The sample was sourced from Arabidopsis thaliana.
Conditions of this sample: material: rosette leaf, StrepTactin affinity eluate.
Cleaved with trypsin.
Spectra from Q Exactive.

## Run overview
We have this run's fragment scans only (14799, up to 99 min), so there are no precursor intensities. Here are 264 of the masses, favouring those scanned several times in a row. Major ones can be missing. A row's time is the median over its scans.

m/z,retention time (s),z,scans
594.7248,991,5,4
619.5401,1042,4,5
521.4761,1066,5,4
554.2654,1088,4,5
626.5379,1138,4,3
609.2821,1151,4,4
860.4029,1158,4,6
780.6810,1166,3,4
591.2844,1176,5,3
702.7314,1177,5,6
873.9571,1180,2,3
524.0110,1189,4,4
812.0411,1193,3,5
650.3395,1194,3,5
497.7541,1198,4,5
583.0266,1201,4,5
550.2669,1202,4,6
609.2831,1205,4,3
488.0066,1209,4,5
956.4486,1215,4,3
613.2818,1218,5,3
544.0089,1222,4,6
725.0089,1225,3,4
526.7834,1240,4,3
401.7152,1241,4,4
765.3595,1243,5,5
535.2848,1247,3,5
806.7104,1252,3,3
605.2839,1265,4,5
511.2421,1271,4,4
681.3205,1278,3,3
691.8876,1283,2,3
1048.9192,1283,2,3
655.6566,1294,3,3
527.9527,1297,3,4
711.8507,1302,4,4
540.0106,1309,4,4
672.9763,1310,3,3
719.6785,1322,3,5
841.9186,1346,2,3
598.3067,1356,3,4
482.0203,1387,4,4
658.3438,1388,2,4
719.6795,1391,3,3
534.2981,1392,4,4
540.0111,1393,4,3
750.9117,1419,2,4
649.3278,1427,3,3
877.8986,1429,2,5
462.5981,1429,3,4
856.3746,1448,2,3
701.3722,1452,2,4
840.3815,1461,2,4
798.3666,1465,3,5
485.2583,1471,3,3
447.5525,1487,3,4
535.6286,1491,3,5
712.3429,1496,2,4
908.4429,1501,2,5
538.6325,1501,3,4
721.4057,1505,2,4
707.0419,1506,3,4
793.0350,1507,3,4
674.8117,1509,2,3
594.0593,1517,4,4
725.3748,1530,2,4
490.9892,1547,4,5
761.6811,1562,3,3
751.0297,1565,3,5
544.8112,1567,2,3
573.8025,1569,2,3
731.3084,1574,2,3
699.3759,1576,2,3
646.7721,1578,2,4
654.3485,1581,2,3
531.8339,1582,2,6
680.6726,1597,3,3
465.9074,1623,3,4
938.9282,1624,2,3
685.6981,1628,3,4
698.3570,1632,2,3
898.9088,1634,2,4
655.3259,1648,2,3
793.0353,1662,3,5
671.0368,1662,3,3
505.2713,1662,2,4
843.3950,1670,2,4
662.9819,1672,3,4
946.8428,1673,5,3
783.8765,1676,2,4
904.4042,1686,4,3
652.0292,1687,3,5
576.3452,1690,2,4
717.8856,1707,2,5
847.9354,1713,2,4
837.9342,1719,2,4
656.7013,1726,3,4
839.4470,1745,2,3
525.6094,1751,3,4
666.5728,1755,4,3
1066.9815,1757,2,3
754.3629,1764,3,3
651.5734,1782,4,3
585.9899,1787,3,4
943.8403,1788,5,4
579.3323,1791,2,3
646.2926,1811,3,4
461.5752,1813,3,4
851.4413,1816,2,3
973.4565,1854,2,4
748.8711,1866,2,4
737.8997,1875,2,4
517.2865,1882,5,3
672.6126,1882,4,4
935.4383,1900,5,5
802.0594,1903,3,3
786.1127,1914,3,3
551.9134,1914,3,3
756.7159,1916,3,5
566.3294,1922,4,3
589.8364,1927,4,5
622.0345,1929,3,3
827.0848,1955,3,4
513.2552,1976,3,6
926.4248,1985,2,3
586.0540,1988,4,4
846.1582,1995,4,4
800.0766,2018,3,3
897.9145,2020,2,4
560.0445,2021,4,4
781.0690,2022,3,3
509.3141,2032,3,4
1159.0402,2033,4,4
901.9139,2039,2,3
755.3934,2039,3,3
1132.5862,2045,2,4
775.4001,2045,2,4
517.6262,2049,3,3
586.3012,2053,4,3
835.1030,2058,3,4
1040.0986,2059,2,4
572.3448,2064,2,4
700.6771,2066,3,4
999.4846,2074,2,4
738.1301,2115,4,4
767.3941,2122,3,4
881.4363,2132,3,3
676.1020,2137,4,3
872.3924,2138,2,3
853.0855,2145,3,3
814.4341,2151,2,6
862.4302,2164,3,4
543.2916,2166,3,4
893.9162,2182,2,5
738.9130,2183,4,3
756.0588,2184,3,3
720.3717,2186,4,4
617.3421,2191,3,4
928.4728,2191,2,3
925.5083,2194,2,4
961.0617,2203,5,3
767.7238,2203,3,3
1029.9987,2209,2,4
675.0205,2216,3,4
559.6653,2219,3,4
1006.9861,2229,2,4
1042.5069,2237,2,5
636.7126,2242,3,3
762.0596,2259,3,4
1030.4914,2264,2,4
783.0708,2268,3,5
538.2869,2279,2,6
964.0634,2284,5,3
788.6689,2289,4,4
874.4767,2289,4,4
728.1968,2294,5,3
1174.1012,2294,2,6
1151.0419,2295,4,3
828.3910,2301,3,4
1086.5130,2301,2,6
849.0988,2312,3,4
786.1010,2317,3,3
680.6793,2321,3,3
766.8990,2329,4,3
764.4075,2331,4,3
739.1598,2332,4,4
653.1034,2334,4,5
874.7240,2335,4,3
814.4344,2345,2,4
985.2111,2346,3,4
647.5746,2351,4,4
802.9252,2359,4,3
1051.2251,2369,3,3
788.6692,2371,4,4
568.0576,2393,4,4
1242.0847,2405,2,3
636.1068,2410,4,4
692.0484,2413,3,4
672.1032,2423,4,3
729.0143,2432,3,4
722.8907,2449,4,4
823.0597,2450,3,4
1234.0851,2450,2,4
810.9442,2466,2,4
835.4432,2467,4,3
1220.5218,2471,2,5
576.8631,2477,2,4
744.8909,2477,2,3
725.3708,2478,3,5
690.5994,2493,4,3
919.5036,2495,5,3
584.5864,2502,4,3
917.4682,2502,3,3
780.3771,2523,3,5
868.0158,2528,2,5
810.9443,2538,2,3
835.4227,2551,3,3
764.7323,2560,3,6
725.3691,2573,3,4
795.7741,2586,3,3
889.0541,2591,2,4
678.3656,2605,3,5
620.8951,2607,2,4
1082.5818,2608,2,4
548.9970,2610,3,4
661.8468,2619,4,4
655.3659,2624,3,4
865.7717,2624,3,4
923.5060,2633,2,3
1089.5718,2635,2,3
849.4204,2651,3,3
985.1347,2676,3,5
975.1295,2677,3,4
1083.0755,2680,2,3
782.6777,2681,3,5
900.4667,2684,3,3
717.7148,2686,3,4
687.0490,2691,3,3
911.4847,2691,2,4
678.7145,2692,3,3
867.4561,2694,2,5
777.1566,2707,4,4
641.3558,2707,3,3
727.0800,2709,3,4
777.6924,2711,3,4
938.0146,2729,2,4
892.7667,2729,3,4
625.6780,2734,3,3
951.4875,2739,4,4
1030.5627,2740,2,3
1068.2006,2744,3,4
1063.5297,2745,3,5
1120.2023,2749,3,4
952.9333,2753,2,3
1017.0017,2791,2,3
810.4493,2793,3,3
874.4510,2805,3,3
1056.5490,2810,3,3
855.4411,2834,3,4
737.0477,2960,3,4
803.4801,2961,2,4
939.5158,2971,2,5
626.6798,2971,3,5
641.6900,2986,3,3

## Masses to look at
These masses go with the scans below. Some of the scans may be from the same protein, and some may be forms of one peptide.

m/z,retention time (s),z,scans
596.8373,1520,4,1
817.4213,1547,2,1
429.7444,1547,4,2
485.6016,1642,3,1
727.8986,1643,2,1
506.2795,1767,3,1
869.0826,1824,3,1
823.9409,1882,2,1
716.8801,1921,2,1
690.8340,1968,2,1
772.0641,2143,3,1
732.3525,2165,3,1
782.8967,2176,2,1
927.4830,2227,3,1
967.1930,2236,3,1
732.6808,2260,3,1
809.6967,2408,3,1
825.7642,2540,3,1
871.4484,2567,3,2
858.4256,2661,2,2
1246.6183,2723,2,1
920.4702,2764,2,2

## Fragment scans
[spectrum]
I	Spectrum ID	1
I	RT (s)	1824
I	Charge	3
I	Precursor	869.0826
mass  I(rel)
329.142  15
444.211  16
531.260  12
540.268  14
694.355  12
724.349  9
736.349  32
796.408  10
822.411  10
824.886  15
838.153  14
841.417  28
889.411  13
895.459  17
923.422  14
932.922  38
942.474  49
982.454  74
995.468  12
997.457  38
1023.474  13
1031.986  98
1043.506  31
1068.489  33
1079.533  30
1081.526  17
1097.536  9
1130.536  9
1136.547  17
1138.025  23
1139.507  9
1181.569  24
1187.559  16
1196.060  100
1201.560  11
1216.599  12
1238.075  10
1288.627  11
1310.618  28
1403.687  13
Peak identities: [(1196.060, "y22²⁺"), (1031.986, "y19²⁺"), (982.454, "y18²⁺"), (997.457, "y9"), (932.922, "y17²⁺"), (1068.489, "y10"), (736.349, "y6"), (1310.618, "y12"), (1181.569, "y11"), (1081.526, "y20²⁺"), (444.211, "b4"), (1187.559, "y22-NH3²⁺"), (824.886, "y15²⁺"), (889.411, "y16²⁺"), (1023.474, "y19-NH3²⁺"), (1130.536, "y21-NH3²⁺"), (724.349, "y13²⁺")]
Plausible peptides:
#1 TINDVVVSESNHELASSSPSEFEK (99%)
Apparently also in the isolation window: YPIEHGIVNNWDDM(ox)EKIWHHTFYNELR (4+, m/z 868.91): y5 694.355, y7 942.474, y8 1079.533, y9 1216.599

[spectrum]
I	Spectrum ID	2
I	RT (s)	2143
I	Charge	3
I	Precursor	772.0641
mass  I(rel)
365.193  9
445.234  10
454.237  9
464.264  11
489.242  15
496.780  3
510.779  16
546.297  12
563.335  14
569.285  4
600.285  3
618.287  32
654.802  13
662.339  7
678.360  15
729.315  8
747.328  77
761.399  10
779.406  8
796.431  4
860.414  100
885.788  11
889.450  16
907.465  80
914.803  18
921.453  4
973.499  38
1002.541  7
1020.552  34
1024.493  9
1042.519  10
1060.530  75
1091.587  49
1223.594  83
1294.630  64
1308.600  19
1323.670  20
Peak identities: [(860.414, "y7"), (1223.594, "y10"), (907.465, "b8"), (747.328, "y6"), (1060.530, "y9"), (1294.630, "y11"), (1091.587, "b10"), (973.499, "y8"), (1020.552, "b9"), (618.287, "y5"), (1323.670, "b12-H2O"), (510.779, "b9²⁺"), (889.450, "b8-H2O"), (489.242, "y4"), (678.360, "b6"), (563.335, "b5"), (546.297, "b10²⁺"), (464.264, "b4"), (445.234, "b8-H2O²⁺"), (1042.519, "y9-H2O"), (761.399, "b7-H2O"), (454.237, "b8²⁺"), (365.193, "b3"), (779.406, "b7"), (729.315, "y6-H2O"), (662.339, "b12-H2O²⁺"), (1002.541, "b9-H2O")]
Plausible peptides:
#1 LHNVVDTQIAYSLIEEQEGR (99%)

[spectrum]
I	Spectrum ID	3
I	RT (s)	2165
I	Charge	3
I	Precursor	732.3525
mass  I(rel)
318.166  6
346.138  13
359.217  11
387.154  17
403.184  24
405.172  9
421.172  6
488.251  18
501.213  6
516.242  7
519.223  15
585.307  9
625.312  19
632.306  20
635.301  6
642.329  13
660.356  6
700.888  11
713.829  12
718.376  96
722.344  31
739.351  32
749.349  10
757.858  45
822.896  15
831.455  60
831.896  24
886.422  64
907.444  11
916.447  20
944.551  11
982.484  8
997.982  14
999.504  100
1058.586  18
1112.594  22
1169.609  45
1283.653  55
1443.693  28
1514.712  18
Peak identities: [(999.504, "y8"), (886.422, "y7"), (1283.653, "y11"), (757.858, "y13²⁺"), (1169.609, "y10"), (739.351, "y6"), (722.344, "y12²⁺"), (1443.693, "y12"), (1112.594, "y9"), (916.447, "y16²⁺"), (625.312, "y5"), (1514.712, "y13"), (488.251, "y4"), (997.982, "y17²⁺"), (346.138, "b3-H2O"), (642.329, "y11²⁺"), (713.829, "y12-NH3²⁺"), (907.444, "y16-H2O²⁺"), (749.349, "y13-NH3²⁺"), (585.307, "y10²⁺"), (982.484, "y8-NH3"), (516.242, "b5-H2O"), (421.172, "b4")]
Plausible peptides:
#1 EAYGLFAC(cam)NGILFNHESPR (99%)

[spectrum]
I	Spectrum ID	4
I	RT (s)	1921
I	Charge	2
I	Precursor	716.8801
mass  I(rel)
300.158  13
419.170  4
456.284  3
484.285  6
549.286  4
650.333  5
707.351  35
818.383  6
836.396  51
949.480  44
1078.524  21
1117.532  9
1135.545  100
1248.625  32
Peak identities: [(1135.545, "y10"), (836.396, "y7"), (949.480, "y8"), (707.351, "y6"), (1248.625, "y11"), (1078.524, "y9"), (300.158, "int(LGE)"), (1117.532, "y10-H2O"), (818.383, "y7-H2O"), (484.285, "b5"), (650.333, "y5"), (549.286, "y4"), (456.284, "a5")]
Plausible peptides:
#1 ALLGEIEGTC(cam)ITR (99%)

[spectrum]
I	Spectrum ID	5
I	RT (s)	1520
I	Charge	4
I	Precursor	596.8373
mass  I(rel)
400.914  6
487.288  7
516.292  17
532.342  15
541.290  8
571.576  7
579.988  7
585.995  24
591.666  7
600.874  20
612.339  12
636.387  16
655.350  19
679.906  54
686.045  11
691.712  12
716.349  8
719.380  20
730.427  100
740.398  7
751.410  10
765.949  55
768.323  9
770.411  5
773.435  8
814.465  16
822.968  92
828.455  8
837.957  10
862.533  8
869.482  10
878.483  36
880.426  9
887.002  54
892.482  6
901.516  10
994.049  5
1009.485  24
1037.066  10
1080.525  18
Peak identities: [(730.427, "y14²⁺"), (822.968, "y16²⁺"), (765.949, "y15²⁺"), (887.002, "y17²⁺"), (679.906, "y13²⁺"), (878.483, "y17-NH3²⁺"), (1009.485, "b11-NH3"), (600.874, "y11²⁺"), (636.387, "y12²⁺"), (814.465, "y16-NH3²⁺"), (532.342, "y10²⁺"), (691.712, "y21³⁺"), (612.339, "b7"), (1037.066, "y21²⁺"), (862.533, "y8-NH3"), (740.398, "b8"), (571.576, "y23⁴⁺"), (591.666, "y17³⁺"), (487.288, "y14³⁺"), (400.914, "y11³⁺")]
Plausible peptides:
#1 TPISGGVQNATSAHALPRPALAVR (90%)

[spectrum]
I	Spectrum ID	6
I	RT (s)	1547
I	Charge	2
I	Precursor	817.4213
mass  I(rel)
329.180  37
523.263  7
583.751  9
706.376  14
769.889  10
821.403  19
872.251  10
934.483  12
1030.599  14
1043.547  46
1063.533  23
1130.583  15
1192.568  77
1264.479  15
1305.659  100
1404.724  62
Peak identities: [(1305.659, "y12"), (1192.568, "y11"), (1404.724, "y13"), (329.180, "b3"), (1063.533, "y10"), (821.403, "y8"), (706.376, "y7"), (934.483, "y9"), (523.263, "y10-H2O²⁺")]
Plausible peptides:
#1 TQVLEELDSAADSKK (99%)

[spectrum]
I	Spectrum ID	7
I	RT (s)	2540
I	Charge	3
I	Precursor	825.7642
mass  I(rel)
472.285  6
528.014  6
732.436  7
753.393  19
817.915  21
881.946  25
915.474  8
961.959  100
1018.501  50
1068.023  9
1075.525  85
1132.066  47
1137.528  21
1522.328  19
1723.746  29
Peak identities: [(961.959, "y16²⁺"), (1075.525, "y18²⁺"), (1018.501, "y17²⁺"), (1132.066, "y19²⁺"), (881.946, "y15²⁺"), (817.915, "y14²⁺"), (753.393, "y13²⁺")]
Plausible peptides:
#1 VLLNIC(cam)QEAFEGASQLREELR (90%)

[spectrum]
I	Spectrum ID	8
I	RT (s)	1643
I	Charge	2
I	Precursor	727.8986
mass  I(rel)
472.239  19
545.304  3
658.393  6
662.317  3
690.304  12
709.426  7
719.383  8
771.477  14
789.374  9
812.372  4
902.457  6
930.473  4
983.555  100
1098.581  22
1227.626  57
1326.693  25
Peak identities: [(983.555, "y8"), (1227.626, "y10"), (1326.693, "y11"), (1098.581, "y9"), (472.239, "b4"), (771.477, "y6"), (719.383, "parent-NH3²⁺"), (658.393, "y5"), (545.304, "y4")]
Plausible peptides:
#1 KVEDPDLLEQIR (99%)

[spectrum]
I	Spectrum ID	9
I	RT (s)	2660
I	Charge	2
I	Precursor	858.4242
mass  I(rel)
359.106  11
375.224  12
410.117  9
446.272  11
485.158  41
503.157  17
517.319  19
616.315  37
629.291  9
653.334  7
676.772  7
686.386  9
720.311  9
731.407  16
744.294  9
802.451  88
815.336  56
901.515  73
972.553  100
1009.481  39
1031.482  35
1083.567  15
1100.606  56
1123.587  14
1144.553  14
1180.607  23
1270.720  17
Peak identities: [(972.553, "y10"), (802.451, "y8"), (901.515, "y9"), (1100.606, "y11"), (815.336, "b8"), (517.319, "y5"), (503.157, "b5"), (1270.720, "y13"), (731.407, "y7"), (1083.567, "y11-NH3"), (359.106, "b3"), (446.272, "y4"), (744.294, "b7")]
Plausible peptides:
#1 (pyro)-QC(cam)SSGLQAVADVAASIR (99%)

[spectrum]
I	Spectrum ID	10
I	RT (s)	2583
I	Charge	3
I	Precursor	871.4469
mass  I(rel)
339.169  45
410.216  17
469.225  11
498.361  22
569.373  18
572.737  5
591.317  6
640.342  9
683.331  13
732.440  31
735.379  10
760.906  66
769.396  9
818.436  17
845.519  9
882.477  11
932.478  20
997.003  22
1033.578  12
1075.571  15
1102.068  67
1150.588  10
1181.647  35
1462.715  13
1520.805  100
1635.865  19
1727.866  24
Peak identities: [(1520.805, "y13"), (1102.068, "y19²⁺"), (760.906, "y13²⁺"), (339.169, "b3"), (1181.647, "y10"), (997.003, "y17²⁺"), (932.478, "y16²⁺"), (1635.865, "y14"), (818.436, "y14²⁺"), (683.331, "int(PLEEVD)"), (882.477, "y7"), (769.396, "y6"), (640.342, "y5"), (591.317, "y10²⁺")]
Plausible peptides:
#1 (pyro)-QLNAPLEEVDPEIADIIEHEKAR (90%)

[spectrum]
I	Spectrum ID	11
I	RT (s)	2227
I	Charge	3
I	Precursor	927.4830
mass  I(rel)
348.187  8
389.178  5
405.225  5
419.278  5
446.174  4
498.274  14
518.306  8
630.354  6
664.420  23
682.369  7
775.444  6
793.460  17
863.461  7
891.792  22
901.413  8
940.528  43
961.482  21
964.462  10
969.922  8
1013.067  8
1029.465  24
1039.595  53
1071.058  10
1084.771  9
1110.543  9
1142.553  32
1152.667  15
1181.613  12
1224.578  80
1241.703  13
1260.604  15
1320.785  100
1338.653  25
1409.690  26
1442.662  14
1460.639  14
Peak identities: [(1320.785, "y12"), (1039.595, "y9"), (940.528, "y8"), (1142.553, "b11"), (1029.465, "b10"), (664.420, "y6"), (793.460, "y7"), (1152.667, "y10"), (1442.662, "b14-H2O"), (1460.639, "b14"), (901.413, "b8"), (775.444, "y7-H2O"), (405.225, "int(PHGL)")]
Plausible peptides:
#1 (pyro)-QAESNKPYGAIC(cam)ASPALVFEPHGLLK (90%)

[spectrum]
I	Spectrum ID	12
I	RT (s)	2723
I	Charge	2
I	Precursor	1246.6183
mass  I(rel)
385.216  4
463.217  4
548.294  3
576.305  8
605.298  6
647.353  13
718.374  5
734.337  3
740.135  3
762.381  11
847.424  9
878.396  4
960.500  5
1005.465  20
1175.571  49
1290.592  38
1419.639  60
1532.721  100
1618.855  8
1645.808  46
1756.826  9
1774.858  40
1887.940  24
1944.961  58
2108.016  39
Peak identities: [(1532.721, "y14"), (1419.639, "y13"), (1944.961, "y18"), (1175.571, "y11"), (1645.808, "y15"), (1774.858, "y16"), (2108.016, "y19"), (1290.592, "y12"), (1887.940, "y17"), (1005.465, "y9"), (647.353, "y6"), (762.381, "y7"), (1756.826, "y16-H2O"), (847.424, "b8"), (576.305, "y5"), (605.298, "b6"), (960.500, "b9"), (718.374, "b7"), (385.216, "b4")]
Plausible peptides:
#1 AAEIYGLEILEDGIQDDASNVTR (99%)

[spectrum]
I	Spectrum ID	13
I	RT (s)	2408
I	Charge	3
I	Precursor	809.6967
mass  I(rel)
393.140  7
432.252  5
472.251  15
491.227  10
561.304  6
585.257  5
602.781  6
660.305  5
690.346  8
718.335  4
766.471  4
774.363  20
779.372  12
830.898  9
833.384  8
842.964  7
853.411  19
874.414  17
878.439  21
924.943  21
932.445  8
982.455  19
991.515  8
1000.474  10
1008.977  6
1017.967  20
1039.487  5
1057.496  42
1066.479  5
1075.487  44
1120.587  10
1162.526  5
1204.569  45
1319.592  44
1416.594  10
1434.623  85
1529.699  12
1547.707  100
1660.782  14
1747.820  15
Peak identities: [(1547.707, "y12"), (1434.623, "y11"), (1204.569, "y9"), (1075.487, "y18²⁺"), (1319.592, "y10"), (1057.496, "y8"), (924.943, "y15²⁺"), (1017.967, "y17²⁺"), (774.363, "y12²⁺"), (982.455, "y16²⁺"), (853.411, "y6"), (874.414, "y14²⁺"), (1747.820, "y14"), (1660.782, "y13"), (1529.699, "y12-H2O"), (1000.474, "y7"), (1416.594, "y11-H2O"), (830.898, "y13²⁺"), (690.346, "y5"), (393.140, "b3"), (1008.977, "y17-H2O²⁺"), (561.304, "y4"), (602.781, "y9²⁺"), (432.252, "y3"), (660.305, "y10²⁺"), (1066.479, "y18-H2O²⁺"), (1039.487, "y8-H2O")]
Plausible peptides:
#1 NYDADTSILDDFGFYEEREK (99%)

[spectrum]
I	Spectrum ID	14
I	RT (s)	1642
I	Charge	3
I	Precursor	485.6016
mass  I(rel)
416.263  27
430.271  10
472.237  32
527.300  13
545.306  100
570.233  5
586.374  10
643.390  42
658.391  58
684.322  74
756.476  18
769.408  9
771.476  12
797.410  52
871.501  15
Same neutral mass as scan 8, in a different charge state and at about the same time. The peaks in common include scan 8's b4, y4, y5 and y6.
Peak identities: [(545.306, "y4"), (684.322, "b6"), (658.391, "y5"), (797.410, "b7"), (472.237, "b4"), (416.263, "y3"), (527.300, "y4-H2O"), (771.476, "y6"), (769.408, "a7")]
Plausible peptides:
#1 KVEDPDLLEQIR (90%)

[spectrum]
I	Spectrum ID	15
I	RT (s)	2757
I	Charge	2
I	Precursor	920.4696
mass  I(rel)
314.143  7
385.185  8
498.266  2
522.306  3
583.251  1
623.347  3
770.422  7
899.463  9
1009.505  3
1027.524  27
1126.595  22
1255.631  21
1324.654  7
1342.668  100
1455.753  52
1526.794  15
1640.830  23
Peak identities: [(1342.668, "y11"), (1455.753, "y12"), (1027.524, "y8"), (1640.830, "y14"), (1126.595, "y9"), (1255.631, "y10"), (1526.794, "y13"), (899.463, "y7"), (385.185, "b4"), (314.143, "b3"), (770.422, "y6"), (1324.654, "y11-H2O"), (623.347, "y5"), (1009.505, "y8-H2O"), (522.306, "y4"), (498.266, "b5")]
Plausible peptides:
#1 AQNALSEVQEFTSFLR (99%)

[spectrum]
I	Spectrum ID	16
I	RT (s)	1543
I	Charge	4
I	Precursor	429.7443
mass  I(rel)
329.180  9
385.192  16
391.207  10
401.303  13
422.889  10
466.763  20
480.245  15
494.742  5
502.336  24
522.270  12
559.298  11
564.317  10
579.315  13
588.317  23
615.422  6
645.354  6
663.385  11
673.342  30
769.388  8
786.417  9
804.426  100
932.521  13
Peak identities: [(804.426, "y7"), (588.317, "y10²⁺"), (466.763, "y8²⁺"), (480.245, "y4"), (579.315, "y5"), (932.521, "y8"), (329.180, "b3"), (786.417, "y7-H2O")]
Plausible peptides:
#1 AKEVLGWKPQVGFEK (90%)

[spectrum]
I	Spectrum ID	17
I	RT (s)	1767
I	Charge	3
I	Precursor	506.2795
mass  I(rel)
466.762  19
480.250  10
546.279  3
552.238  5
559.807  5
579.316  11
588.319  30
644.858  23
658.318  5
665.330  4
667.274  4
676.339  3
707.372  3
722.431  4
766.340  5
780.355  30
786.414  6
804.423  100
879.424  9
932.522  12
Relative to scan 16, the neutral mass is about 199.13 Da lighter. Shared peaks include scan 16's y4, y5, y7, y8, y8²⁺ and y10²⁺.
Peak identities: [(804.423, "y7"), (588.319, "y10²⁺"), (644.858, "y11²⁺"), (466.762, "y8²⁺"), (932.522, "y8"), (579.316, "y5"), (480.250, "y4"), (786.414, "y7-H2O"), (658.318, "int(PQVGFE)"), (559.807, "y9²⁺"), (707.372, "y6")]
Plausible peptides:
#1 EVLGWKPQVGFEK (99%)

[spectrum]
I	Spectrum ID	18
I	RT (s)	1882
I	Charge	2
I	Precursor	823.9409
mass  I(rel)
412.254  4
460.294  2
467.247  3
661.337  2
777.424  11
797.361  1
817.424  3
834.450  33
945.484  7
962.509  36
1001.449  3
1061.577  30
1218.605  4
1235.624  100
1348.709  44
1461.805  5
Peak identities: [(1235.624, "y11"), (1348.709, "y12"), (962.509, "y9"), (834.450, "y8"), (1061.577, "y10"), (777.424, "y7"), (945.484, "y9-NH3"), (1461.805, "y13"), (412.254, "b4"), (1218.605, "y11-NH3"), (817.424, "y8-NH3"), (460.294, "y4")]
Plausible peptides:
#1 NALIC(pam)VQGPGYITAR (90%)

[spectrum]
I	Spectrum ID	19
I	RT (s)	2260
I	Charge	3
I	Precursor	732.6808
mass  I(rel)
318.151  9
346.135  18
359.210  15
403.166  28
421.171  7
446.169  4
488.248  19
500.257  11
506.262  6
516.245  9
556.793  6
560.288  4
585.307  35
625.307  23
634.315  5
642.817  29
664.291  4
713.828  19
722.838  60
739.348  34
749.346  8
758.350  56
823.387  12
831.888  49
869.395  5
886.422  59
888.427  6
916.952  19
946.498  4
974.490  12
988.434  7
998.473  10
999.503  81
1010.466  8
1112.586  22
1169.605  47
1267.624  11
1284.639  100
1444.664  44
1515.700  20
Relative to scan 3, the neutral mass is about 0.98 Da heavier. Shared peaks include scan 3's y4, y5, y6, y7, y8, y9, y10 and y10²⁺. Shifted by that mass, divided by the ion's charge: that scan's y11 to 1284.639, y11²⁺ to 642.817, y12 to 1444.664, y12²⁺ to 722.838, y13 to 1515.700.
Peak identities: [(1284.639, "y11"), (999.503, "y8"), (722.838, "y12²⁺"), (886.422, "y7"), (758.350, "y13²⁺"), (831.888, "y14²⁺"), (1169.605, "y10"), (1444.664, "y12"), (585.307, "y10²⁺"), (739.348, "y6"), (642.817, "y11²⁺"), (403.166, "b4-H2O"), (625.307, "y5"), (1112.586, "y9"), (1515.700, "y13"), (488.248, "y4"), (713.828, "y12-H2O²⁺"), (916.952, "y16²⁺"), (346.135, "b3-H2O"), (359.210, "y3"), (823.387, "y14-NH3²⁺"), (1267.624, "y11-NH3"), (500.257, "y8²⁺"), (998.473, "y17²⁺"), (516.245, "b5-H2O"), (749.346, "y13-H2O²⁺"), (421.171, "b4"), (888.427, "y15²⁺"), (556.793, "y9²⁺"), (634.315, "y11-NH3²⁺"), (869.395, "y7-NH3"), (446.169, "int(C(cam)N(deam)GI)")]
Plausible peptides:
#1 EAYGLFAC(cam)N(deam)GILFNHESPR (99%)

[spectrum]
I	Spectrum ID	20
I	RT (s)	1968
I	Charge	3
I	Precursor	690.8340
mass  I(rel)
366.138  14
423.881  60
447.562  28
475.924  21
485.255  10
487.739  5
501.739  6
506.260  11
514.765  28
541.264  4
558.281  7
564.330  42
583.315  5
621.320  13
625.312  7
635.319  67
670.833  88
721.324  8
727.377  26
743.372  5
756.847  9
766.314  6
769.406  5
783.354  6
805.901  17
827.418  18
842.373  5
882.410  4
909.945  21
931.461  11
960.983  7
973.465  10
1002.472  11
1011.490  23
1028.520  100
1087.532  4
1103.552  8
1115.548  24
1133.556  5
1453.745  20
Peak identities: no assignments
Plausible peptides: unidentified

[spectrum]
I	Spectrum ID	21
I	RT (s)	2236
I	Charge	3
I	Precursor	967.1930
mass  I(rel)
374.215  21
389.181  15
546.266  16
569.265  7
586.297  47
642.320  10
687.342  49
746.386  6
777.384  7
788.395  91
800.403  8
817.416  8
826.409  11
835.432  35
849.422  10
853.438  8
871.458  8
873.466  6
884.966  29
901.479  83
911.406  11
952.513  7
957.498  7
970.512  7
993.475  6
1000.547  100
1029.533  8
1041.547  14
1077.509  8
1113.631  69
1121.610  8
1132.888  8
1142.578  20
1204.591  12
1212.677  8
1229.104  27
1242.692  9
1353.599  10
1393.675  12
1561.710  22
Peak identities: [(1000.547, "y9"), (788.395, "y7"), (901.479, "y8"), (1113.631, "y10"), (687.342, "y6"), (586.297, "y5"), (835.432, "b17-H2O²⁺"), (884.966, "b18-H2O²⁺"), (374.215, "y3"), (546.266, "b5"), (642.320, "b6-NH3"), (800.403, "b8-NH3"), (817.416, "b8"), (569.265, "y5-NH3"), (746.386, "b7")]
Plausible peptides:
#1 ANVNFLSAPIKDGTTGTVIVLTTPDAQR (90%)

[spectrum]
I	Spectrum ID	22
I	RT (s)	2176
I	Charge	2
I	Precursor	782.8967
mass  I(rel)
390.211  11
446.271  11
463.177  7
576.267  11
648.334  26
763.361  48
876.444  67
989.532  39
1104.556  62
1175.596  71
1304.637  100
Peak identities: [(1304.637, "y12"), (1175.596, "y11"), (876.444, "y8"), (1104.556, "y10"), (763.361, "y7"), (989.532, "y9"), (648.334, "y6"), (446.271, "y4"), (576.267, "b5")]
Plausible peptides:
#1 IFEADLLDSDAISR (99%)

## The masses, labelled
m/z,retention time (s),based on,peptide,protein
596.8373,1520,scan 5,TPISGGVQNATSAHALPRPALAVR,CREG-like beta-barrel domain-containing protein (A0A178VLY9)
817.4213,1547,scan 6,TQVLEELDSAADSKK,YTH domain-containing family protein (A0A384LL64)
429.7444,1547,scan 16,AKEVLGWKPQVGFEK,MUR1
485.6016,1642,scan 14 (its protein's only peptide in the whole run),KVEDPDLLEQIR,ACR12 (rests on one peptide)
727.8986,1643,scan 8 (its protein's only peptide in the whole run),KVEDPDLLEQIR,ACR12 (rests on one peptide)
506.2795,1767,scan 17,EVLGWKPQVGFEK,MUR1
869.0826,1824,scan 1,TINDVVVSESNHELASSSPSEFEK,SOT17
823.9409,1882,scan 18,NALIC(pam)VQGPGYITAR,rpoA
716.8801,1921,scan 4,ALLGEIEGTC(cam)ITR,rpoA
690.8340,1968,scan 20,unlabelled,-
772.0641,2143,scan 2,LHNVVDTQIAYSLIEEQEGR,3'-5' exonuclease domain-containing protein / K homology domain-containing protein / KH domain-containing protein (A0A654EXC5)
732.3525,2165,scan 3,EAYGLFAC(cam)NGILFNHESPR,MUR1
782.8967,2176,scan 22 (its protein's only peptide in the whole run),IFEADLLDSDAISR,NAD-dependent epimerase/dehydratase domain-containing protein (A0A654ERB4) (rests on one peptide)
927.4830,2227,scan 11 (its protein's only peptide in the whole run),(pyro)-QAESNKPYGAIC(cam)ASPALVFEPHGLLK,DJ1B (rests on one peptide)
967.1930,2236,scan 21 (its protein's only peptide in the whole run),ANVNFLSAPIKDGTTGTVIVLTTPDAQR,Carbohydrate kinase PfkB domain-containing protein (A0A5S9XWE6) (rests on one peptide)
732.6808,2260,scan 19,EAYGLFAC(cam)N(deam)GILFNHESPR,MUR1
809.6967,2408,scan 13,NYDADTSILDDFGFYEEREK,YTH domain-containing family protein (A0A384LL64)
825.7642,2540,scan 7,VLLNIC(cam)QEAFEGASQLREELR,EIF(ISO)4G1
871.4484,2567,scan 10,(pyro)-QLNAPLEEVDPEIADIIEHEKAR,SHM1
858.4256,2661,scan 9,(pyro)-QC(cam)SSGLQAVADVAASIR,KAT5
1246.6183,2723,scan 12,AAEIYGLEILEDGIQDDASNVTR,ADT3
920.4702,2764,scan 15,AQNALSEVQEFTSFLR,ADT3

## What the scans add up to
- Scans 3, 16, 17 and 19: 3 peptides of GDP-mannose 4,6 dehydratase 2 (MUR1, P93031). These scans cover residues 201-219 and 328-342 of its 373 residues.
- Scans 4 and 18: 2 peptides of DNA-directed RNA polymerase subunit alpha (rpoA, P56762). These scans cover residues 52-64 and 105-119 of its 329 residues.
- Scans 6 and 13: 2 peptides of YTH domain-containing family protein (At3g13060, A0A384LL64). These scans cover residues 360-374 and 537-556 of its 634 residues.
- Scans 12 and 15: 2 peptides of Arogenate dehydratase 3, chloroplastic (ADT3, Q9ZUY3). These scans cover residues 271-293 and 383-398 of its 424 residues.